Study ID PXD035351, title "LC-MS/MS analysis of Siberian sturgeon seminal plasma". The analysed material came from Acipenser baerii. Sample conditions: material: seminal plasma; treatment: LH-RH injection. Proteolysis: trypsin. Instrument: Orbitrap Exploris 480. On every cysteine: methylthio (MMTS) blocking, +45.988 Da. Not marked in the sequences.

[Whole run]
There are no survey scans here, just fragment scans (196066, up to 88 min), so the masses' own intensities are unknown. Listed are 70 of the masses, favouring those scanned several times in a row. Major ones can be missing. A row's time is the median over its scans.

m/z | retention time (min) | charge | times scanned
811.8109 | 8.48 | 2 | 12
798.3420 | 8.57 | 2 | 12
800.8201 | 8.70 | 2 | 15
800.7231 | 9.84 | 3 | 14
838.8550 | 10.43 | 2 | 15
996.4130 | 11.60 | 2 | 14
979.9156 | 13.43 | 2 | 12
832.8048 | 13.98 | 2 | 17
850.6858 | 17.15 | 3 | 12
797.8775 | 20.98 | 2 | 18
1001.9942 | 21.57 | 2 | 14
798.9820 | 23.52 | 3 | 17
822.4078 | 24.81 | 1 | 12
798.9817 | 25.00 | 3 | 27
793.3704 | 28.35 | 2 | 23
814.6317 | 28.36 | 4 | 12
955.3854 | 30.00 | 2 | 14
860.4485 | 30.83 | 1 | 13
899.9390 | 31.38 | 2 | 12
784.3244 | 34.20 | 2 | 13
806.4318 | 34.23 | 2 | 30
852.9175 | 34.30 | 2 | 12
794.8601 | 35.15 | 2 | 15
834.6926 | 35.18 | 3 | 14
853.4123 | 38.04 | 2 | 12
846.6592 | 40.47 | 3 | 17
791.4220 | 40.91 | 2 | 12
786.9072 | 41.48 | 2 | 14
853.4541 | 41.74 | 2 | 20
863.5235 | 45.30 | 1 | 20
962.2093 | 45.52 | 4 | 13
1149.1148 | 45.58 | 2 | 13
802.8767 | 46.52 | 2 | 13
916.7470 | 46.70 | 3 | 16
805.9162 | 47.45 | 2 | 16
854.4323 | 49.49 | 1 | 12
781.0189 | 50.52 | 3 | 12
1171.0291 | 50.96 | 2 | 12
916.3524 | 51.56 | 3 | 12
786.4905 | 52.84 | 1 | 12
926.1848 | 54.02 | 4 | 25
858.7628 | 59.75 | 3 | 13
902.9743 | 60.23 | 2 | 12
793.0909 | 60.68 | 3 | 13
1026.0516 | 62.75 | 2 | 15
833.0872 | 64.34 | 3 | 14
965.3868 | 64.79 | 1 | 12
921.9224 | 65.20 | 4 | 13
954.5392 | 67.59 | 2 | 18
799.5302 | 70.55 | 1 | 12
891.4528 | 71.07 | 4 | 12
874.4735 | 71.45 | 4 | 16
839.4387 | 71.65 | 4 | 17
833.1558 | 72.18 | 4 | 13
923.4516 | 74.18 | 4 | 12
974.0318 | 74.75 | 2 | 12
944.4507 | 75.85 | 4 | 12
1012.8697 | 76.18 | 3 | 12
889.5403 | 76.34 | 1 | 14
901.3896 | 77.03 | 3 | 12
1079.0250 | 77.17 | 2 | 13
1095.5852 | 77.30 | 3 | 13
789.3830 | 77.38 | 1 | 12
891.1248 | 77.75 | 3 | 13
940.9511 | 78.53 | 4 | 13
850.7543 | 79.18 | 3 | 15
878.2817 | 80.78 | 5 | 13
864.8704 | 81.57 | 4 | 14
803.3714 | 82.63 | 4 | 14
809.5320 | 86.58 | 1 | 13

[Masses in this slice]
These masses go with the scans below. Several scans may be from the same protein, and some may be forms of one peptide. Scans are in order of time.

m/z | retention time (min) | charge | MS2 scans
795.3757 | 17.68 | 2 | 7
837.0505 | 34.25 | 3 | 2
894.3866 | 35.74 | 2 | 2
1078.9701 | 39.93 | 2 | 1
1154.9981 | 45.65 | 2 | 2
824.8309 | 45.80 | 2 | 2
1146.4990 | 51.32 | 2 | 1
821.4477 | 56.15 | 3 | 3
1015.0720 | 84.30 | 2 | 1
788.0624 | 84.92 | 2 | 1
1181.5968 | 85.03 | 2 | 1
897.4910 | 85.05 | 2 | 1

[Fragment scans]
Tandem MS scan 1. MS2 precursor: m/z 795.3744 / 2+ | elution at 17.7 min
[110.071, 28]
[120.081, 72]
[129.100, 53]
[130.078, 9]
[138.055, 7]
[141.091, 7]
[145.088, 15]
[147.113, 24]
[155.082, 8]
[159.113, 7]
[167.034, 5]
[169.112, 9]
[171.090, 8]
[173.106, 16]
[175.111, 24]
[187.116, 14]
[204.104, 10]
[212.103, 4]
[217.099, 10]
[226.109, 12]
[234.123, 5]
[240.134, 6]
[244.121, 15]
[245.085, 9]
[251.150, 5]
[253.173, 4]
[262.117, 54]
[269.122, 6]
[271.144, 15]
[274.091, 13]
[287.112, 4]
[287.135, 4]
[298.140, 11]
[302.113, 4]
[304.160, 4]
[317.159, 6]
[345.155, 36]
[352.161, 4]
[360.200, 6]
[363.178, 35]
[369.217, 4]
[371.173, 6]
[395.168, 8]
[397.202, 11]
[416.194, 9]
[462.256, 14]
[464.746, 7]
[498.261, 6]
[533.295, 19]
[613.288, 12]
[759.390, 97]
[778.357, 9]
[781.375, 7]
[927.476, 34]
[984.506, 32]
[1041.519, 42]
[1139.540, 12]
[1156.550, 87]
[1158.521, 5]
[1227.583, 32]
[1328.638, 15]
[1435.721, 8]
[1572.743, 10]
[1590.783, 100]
Annotation:
  120.081 F immonium
  147.113 y1
  155.082 internal GP
  212.103 internal GGP
  234.123 a2
  262.117 b2
  287.135 internal NTA
  298.140 internal APE
  345.155 b3-18
  416.194 b4-18
  462.256 y4
  533.295 y5
  613.288 internal PEAVTD
  759.390 y7
  927.476 y9
  984.506 y10
  1041.519 y11
  1139.540 y12-17
  1156.550 y12
  1227.583 b13
  1328.638 b14
Possible sequences:
  FNTAN(deam)GGPAPEAVTDK (0.99)

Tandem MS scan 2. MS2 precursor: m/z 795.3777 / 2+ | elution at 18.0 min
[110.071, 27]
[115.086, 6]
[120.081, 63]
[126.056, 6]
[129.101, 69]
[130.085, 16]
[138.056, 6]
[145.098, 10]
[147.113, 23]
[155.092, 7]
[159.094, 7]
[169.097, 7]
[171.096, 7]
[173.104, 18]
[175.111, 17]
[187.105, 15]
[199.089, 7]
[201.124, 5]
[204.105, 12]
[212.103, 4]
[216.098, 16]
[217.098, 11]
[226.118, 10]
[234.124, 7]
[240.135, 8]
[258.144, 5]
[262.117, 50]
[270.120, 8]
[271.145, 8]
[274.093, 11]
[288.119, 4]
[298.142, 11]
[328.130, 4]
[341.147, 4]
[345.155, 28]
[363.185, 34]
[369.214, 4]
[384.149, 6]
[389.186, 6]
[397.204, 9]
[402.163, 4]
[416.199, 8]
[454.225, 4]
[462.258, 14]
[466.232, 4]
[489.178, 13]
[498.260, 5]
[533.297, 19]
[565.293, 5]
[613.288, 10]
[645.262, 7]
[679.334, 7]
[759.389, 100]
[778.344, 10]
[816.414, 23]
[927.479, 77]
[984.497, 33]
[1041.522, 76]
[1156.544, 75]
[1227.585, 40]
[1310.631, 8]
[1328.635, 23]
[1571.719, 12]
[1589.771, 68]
Same precursor as scan 1 and at about the same time. The peaks in common include that scan's y1, y4, y5, y7, y9, y10, y11 and y12.
Annotation:
  120.081 F immonium
  129.101 y1-18
  130.085 y1-17
  147.113 y1
  169.097 internal PA
  201.124 internal VT
  212.103 internal GGP
  216.098 internal NT
  226.118 internal GPA
  234.124 a2
  262.117 b2
  288.119 internal TAN(deam)
  298.142 internal APE
  345.155 b3-18
  363.185 y3
  402.163 internal NTAN(deam)
  416.199 b4-18
  462.258 y4
  466.232 internal PAPEA
  498.260 internal PEAVT
  533.297 y5
  645.262 b7-18
  759.389 y7
  927.479 y9
  984.497 y10
  1041.522 y11
  1156.544 y12
  1227.585 b13
  1310.631 y14-18
  1328.635 b14
Possible sequences:
  FNTAN(deam)GGPAPEAVTDK (0.99)

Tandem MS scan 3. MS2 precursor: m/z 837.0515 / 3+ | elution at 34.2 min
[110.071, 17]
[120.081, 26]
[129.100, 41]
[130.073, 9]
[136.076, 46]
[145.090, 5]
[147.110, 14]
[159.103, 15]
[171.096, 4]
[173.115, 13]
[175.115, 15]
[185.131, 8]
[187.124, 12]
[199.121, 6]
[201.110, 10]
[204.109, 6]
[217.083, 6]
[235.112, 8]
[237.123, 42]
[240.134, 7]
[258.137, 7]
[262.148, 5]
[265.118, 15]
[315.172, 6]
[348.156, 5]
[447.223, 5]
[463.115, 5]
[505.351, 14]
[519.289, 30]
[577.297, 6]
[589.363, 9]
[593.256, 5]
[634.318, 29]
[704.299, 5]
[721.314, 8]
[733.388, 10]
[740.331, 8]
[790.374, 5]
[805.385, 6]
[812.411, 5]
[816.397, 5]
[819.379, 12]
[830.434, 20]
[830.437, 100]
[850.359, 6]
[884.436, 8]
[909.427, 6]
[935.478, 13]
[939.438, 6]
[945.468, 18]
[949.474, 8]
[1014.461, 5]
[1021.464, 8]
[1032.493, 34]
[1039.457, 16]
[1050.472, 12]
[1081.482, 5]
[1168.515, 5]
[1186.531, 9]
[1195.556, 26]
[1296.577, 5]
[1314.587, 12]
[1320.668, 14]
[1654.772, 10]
Annotation:
  120.081 F immonium
  136.076 Y immonium
  237.123 a2
  262.148 y2
  265.118 b2
  348.156 b3-18
  447.223 b4-18
  519.289 y5
  634.318 y6
  733.388 y7
  830.437 y8
  945.468 y9
  1014.461 y18-17(2+)
  1021.464 b9-18
  1032.493 y10
  1039.457 b9
  1168.515 b10-18
  1186.531 b10
  1195.556 y11
  1296.577 b11-18
  1314.587 b11
Possible sequences:
  TYTVEKSDDFQYSDPVDGSISR (0.99)

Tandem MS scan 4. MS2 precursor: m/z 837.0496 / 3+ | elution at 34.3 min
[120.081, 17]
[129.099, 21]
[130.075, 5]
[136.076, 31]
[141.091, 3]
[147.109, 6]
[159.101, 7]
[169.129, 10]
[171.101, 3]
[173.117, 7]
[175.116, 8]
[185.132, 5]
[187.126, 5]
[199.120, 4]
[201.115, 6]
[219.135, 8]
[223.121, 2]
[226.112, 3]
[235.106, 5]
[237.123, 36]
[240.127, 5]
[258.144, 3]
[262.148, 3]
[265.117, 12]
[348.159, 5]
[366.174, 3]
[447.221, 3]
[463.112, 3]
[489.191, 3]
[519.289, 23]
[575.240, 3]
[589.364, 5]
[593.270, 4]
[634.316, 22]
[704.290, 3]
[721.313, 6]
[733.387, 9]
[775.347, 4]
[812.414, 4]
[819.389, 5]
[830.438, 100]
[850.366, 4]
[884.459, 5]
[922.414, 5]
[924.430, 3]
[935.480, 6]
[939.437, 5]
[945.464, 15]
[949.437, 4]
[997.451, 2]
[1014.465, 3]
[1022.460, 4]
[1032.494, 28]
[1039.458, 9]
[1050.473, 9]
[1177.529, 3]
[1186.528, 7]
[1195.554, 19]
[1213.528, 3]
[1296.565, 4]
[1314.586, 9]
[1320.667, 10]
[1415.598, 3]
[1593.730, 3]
Same precursor as scan 3 and at about the same time. Recurring here: that scan's y2, y5, y6, y7, y8, y9, y10 and y11.
Annotation:
  120.081 F immonium
  136.076 Y immonium
  223.121 y4-17(2+)
  237.123 a2
  258.144 internal EK
  262.148 y2
  265.117 b2
  348.159 b3-18
  447.221 b4-18
  519.289 y5
  634.316 y6
  733.387 y7
  830.438 y8
  924.430 b8
  945.464 y9
  949.437 y17-18(2+)
  1032.494 y10
  1039.458 b9
  1186.528 b10
  1195.554 y11
  1296.565 b11-18
  1314.586 b11
Possible sequences:
  TYTVEKSDDFQYSDPVDGSISR (0.99)

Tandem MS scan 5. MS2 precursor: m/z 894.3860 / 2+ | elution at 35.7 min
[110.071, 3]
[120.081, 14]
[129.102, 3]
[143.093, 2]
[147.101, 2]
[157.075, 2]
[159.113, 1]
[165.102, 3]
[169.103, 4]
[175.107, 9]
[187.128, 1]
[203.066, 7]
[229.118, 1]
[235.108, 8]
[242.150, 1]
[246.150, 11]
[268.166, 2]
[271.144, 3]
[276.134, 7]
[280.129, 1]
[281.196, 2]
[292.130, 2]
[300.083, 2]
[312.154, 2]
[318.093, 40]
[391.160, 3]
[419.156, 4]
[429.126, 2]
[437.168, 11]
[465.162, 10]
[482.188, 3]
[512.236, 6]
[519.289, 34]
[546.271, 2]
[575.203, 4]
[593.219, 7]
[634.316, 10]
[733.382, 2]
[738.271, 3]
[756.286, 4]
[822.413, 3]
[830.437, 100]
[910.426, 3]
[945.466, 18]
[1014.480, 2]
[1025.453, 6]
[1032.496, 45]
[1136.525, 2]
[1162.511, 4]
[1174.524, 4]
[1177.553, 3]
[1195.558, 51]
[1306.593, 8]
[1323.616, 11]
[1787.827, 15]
Relative to scan 4, the neutral mass is about 721.37 Da lighter. Recurring here: that scan's y5, y6, y7, y8, y9, y10 and y11. Moved by the same mass: scan 4's b8 to 203.066 (b2 here), b9 to 318.093 (b3 here), b10 to 465.162 (b4 here), b11 to 593.219 (b5 here).
Annotation:
  120.081 F immonium
  203.066 b2
  276.134 internal FQ
  292.130 internal QY
  300.083 b3-18
  312.154 internal DPV
  318.093 b3
  391.160 internal DFQ
  437.168 a4
  465.162 b4
  519.289 y5
  593.219 b5
  634.316 y6
  733.382 y7
  738.271 b6-18
  756.286 b6
  830.437 y8
  945.466 y9
  1014.480 y10-18
  1032.496 y10
  1177.553 y11-18
  1195.558 y11
  1306.593 y12-17
  1323.616 y12
Possible sequences:
  SDDFQYSDPVDGSISR (0.99)

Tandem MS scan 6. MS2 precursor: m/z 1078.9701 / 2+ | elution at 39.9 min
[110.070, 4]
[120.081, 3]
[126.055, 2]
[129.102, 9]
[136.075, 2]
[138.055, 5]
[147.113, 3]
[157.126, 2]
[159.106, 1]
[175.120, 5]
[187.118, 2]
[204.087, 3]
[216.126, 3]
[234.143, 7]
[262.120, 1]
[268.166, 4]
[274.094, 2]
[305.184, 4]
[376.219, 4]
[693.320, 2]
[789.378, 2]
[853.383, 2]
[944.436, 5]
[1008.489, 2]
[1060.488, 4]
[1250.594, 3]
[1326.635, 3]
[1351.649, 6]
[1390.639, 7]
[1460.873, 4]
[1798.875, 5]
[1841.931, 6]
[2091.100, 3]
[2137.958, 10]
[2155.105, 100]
Annotation:
  120.081 F immonium
  129.102 y1-18
  136.075 Y immonium
  147.113 y1
  234.143 y2
  262.120 b2
  305.184 y3
  376.219 y4
  944.436 b7
Possible sequences:
  NFFTRYDYEEVDSDAASK (0.90)

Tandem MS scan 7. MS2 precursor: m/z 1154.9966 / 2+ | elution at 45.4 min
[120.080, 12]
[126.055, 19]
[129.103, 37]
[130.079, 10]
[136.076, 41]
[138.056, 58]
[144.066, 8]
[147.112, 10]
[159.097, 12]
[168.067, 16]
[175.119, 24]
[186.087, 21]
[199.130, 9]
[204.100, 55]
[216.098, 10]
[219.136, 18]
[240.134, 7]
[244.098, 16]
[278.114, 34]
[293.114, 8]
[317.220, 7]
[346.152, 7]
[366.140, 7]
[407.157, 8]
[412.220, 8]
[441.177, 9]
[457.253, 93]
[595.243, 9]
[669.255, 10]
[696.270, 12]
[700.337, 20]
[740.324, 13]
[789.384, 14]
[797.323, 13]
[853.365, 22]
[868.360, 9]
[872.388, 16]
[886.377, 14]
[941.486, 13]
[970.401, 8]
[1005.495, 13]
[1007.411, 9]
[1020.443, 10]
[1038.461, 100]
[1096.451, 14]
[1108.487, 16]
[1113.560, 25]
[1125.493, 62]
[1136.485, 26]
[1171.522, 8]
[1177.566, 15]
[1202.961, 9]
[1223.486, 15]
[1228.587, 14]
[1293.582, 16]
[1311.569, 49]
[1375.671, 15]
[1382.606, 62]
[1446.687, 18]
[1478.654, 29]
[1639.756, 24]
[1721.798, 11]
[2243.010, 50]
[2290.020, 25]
Annotation:
  120.080 F immonium
  129.103 y1-18
  136.076 Y immonium
  147.112 y1
  216.098 a3
  244.098 b3
  317.220 y3
  407.157 b4
  669.255 b6
  797.323 b8
  868.360 b9
  1293.582 y12
  1639.756 y16
Possible sequences:
  GGEYDFGAAFDGDGDRN(deam)M(ox)VLGK selected as M+1 (0.60)
  GGEYDFGAAFDGDGDRNM(ox)VLGK selected as M+2 (0.05)

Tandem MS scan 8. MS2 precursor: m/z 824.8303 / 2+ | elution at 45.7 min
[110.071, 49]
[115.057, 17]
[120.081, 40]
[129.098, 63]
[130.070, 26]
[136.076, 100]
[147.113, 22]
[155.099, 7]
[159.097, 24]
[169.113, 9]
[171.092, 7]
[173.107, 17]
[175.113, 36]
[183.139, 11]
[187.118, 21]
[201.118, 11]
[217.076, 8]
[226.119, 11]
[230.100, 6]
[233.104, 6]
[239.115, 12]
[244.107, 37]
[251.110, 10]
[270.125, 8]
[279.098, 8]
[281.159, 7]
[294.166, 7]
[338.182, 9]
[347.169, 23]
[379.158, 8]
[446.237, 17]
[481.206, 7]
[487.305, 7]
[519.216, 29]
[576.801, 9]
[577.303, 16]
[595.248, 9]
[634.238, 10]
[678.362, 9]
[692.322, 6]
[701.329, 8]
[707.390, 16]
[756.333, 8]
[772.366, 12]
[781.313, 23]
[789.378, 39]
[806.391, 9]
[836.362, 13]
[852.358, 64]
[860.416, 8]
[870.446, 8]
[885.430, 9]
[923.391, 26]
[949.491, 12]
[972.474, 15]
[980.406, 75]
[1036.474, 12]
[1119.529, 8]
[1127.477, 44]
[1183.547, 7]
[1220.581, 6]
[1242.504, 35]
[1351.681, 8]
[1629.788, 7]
Annotation:
  120.081 F immonium
  136.076 Y immonium
  347.169 y3
  519.216 y5
  634.238 y6
  781.313 y7
  852.358 y8
  923.391 y9
  980.406 y10
  1127.477 y11
  1242.504 y12
Possible sequences:
  GGEYDFGAAFDGDGDR (0.99)

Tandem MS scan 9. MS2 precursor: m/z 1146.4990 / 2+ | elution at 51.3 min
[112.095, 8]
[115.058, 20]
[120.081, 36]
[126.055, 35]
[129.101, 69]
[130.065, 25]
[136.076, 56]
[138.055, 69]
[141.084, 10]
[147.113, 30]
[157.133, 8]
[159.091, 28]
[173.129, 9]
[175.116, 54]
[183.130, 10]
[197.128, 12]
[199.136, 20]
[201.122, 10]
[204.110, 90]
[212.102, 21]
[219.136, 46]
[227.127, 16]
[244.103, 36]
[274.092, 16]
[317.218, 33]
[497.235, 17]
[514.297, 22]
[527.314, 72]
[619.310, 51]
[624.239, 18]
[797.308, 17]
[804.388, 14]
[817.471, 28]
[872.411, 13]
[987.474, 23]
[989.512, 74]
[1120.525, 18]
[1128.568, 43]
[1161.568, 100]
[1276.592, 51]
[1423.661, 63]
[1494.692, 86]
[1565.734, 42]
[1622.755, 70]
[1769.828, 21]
Annotation:
  120.081 F immonium
  129.101 y1-18
  136.076 Y immonium
  147.113 y1
  317.218 y3
  797.308 b8
  817.471 y7
  989.512 y9
  1161.568 y11
  1276.592 y12
  1423.661 y13
  1494.692 y14
  1565.734 y15
  1622.755 y16
  1769.828 y17
Possible sequences:
  GGEYDFGAAFDGDGDRNMVLGK selected as M+1 (0.99)

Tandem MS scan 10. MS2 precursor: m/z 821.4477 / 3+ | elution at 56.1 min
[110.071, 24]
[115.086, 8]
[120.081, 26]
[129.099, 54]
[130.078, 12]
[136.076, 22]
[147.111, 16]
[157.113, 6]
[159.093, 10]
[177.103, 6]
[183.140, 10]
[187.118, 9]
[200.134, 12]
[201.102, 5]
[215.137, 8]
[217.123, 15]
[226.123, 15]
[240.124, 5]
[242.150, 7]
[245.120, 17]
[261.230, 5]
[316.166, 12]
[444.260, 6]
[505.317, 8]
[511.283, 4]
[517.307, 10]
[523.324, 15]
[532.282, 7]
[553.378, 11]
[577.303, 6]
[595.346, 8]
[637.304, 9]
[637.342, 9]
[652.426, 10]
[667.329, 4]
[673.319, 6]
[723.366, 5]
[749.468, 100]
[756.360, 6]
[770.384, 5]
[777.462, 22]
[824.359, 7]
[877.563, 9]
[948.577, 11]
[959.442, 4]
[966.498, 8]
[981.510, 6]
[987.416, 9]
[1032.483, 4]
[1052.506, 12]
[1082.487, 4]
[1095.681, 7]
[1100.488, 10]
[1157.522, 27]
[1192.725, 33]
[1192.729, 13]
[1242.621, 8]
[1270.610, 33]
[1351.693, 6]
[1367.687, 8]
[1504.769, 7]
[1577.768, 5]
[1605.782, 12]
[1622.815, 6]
Annotation:
  110.071 H immonium
  120.081 F immonium
  136.076 Y immonium
  316.166 internal PFA
  444.260 internal PFAK
  652.426 y6
  749.468 y7
  824.359 b8
  877.563 y8
  987.416 b9
  1082.487 b10-18
  1095.681 y10
  1100.488 b10
  1157.522 b11
  1192.725 y11
  1242.621 a12
  1270.610 b12
Possible sequences:
  GTDQVGHEYLGIPFAKPPLGPLR (0.90)

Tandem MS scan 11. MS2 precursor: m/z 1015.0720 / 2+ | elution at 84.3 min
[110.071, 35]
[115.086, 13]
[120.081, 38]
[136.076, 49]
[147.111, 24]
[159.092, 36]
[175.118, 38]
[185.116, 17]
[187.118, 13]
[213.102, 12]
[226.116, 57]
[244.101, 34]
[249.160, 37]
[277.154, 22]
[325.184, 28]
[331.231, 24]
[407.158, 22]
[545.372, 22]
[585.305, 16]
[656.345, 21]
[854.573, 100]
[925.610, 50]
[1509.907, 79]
Annotation:
  136.076 Y immonium
  147.111 y1
  249.160 a2
  277.154 b2
  325.184 internal PQV
  331.231 y3
  407.158 internal YQD
  545.372 y5
  585.305 internal PQVM(ox)L
  656.345 internal PQVM(ox)LA
  854.573 y8
  925.610 y9
  1509.907 y14
Possible sequences:
  IYQDPQVM(ox)LAPLVTIALK (0.90)

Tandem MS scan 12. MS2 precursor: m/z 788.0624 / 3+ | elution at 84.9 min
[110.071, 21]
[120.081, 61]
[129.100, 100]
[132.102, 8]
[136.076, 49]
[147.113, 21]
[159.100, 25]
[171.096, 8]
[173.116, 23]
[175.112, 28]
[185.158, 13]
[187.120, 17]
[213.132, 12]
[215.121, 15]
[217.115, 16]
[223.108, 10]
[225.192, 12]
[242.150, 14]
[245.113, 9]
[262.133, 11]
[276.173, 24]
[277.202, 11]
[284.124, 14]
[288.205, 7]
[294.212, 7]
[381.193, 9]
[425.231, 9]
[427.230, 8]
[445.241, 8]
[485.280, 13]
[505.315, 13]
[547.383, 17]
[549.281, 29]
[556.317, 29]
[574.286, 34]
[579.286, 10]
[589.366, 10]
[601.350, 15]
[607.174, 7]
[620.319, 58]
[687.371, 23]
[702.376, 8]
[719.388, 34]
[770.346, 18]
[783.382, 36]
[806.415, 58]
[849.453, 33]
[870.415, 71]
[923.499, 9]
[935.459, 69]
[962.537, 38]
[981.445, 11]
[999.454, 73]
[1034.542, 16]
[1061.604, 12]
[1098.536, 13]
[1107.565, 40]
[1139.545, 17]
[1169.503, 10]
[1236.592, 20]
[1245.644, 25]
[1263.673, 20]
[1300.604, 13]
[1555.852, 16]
Annotation:
  120.081 F immonium
  136.076 Y immonium
  276.173 b2
  288.205 y2
  425.231 b7(2+)
  549.281 y4
  574.286 internal PFTVE
  620.319 y5
  687.371 internal PFTVEI
  719.388 y6-64
  783.382 y6
  806.415 y7-64
  849.453 b7
  870.415 y7
  935.459 y8-64
  962.537 b8
  981.445 y8-18
  999.454 y8
  1061.604 b9
  1098.536 y9
  1107.565 y19(2+)
  1236.592 y11-64
  1245.644 b11-18
  1263.673 b11
  1300.604 y11
Possible sequences:
  FKPFTVEIVDSVESYANM(ox)LR selected as M+1 (0.99)

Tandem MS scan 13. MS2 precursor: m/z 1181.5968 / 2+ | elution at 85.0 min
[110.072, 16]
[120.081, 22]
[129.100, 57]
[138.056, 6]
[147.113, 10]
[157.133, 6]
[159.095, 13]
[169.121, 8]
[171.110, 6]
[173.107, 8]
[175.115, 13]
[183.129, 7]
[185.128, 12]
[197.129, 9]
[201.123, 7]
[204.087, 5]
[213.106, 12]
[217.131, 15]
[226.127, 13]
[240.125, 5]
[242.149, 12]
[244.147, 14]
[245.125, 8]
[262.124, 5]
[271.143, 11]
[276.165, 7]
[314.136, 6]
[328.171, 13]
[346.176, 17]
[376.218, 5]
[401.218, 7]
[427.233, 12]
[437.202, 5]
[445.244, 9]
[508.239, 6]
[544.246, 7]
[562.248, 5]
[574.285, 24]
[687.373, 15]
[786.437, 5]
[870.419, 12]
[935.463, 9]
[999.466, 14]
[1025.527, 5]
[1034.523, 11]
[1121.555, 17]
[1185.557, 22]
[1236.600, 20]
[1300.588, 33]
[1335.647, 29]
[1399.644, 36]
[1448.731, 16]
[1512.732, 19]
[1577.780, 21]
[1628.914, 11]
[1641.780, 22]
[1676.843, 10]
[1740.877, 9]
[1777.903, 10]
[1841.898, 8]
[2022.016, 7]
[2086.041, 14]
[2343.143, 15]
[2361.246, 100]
Annotation:
  120.081 F immonium
  346.176 internal PFT
  445.244 internal PFTV
  574.285 internal PFTVE
  687.373 internal PFTVEI
  870.419 y7
  935.463 y8-64
  999.466 y8
  1034.523 y18-18(2+)
  1121.555 y10-64
  1185.557 y10
  1300.588 y11
  1399.644 y12
  1512.732 y13
  1577.780 y14-64
  1641.780 y14
  1676.843 y15-64
  1740.877 y15
  1777.903 y16-64
  1841.898 y16
  2022.016 y18-64
  2086.041 y18
Possible sequences:
  FKPFTVEIVDSVESYANM(ox)LR selected as M+1 (0.99)

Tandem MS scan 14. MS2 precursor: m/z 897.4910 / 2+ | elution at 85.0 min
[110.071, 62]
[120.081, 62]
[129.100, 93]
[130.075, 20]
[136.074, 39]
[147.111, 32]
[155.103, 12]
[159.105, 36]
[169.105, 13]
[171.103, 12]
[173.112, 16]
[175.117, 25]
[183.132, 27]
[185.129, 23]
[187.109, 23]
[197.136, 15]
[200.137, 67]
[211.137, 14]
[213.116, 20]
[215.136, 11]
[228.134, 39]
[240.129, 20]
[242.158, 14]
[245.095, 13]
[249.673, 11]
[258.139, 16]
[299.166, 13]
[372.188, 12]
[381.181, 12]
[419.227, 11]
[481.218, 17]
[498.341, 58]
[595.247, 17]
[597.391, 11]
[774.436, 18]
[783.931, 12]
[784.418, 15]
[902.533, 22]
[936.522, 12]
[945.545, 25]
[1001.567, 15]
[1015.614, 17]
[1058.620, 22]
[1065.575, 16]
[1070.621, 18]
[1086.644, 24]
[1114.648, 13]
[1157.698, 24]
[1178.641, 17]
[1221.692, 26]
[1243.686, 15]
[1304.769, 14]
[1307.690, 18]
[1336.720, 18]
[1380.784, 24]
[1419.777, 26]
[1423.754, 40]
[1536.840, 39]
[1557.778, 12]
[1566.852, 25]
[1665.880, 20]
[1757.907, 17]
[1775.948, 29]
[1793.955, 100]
Annotation:
  120.081 F immonium
  147.111 y1
  200.137 a2
  228.134 b2
  419.227 y4
  774.436 y7
  783.931 y14(2+)
  902.533 y8
  1015.614 y9
  1086.644 y10
  1157.698 y11
  1304.769 y12
  1419.777 y13
  1566.852 y14
Possible sequences:
  NIFDFAALKELLSGQK (0.99)

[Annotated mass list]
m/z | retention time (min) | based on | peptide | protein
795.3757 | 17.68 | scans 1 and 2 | FNTAN(deam)GGPAPEAVTDK | Phosphoglucomutase-1 (A0A444U8G1)
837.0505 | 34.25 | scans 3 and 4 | TYTVEKSDDFQYSDPVDGSISR | Phosphoglucomutase-1 (A0A444U8G1)
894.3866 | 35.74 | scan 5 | SDDFQYSDPVDGSISR | Phosphoglucomutase-1 (A0A444U8G1)
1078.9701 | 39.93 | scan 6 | NFFTRYDYEEVDSDAASK | Phosphoglucomutase-1 (A0A444U8G1)
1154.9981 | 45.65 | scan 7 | GGEYDFGAAFDGDGDRN(deam)M(ox)VLGK selected as M+1 (uncertain) | Phosphoglucomutase-1 (A0A444U8G1), if the peptide is right
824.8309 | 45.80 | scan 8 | GGEYDFGAAFDGDGDR | Phosphoglucomutase-1 (A0A444U8G1)
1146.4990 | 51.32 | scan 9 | GGEYDFGAAFDGDGDRNMVLGK selected as M+1 | Phosphoglucomutase-1 (A0A444U8G1)
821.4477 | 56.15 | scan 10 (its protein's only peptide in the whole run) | GTDQVGHEYLGIPFAKPPLGPLR | Glucose-6-phosphate isomerase (A0A444UBL6) (rests on one peptide)
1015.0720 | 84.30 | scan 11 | IYQDPQVM(ox)LAPLVTIALK | Phosphoglucomutase-1 (A0A444U8G1)
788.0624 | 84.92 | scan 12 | FKPFTVEIVDSVESYANM(ox)LR selected as M+1 | Phosphoglucomutase-1 (A0A444U8G1)
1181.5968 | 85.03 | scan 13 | FKPFTVEIVDSVESYANM(ox)LR selected as M+1 | Phosphoglucomutase-1 (A0A444U8G1)
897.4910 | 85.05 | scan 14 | NIFDFAALKELLSGQK | Phosphoglucomutase-1 (A0A444U8G1)

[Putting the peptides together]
- Scans 1, 2, 3, 4, 5, 6, 8, 9, 11, 12, 13 and 14: 9 peptides of Phosphoglucomutase-1 (EOD39_7017, A0A444U8G1, Acipenser ruthenus). These scans cover residues 135-150, 185-220, 282-303, 427-444, 469-490 and 532-549 of its 566 residues. Scan 7 may belong here too.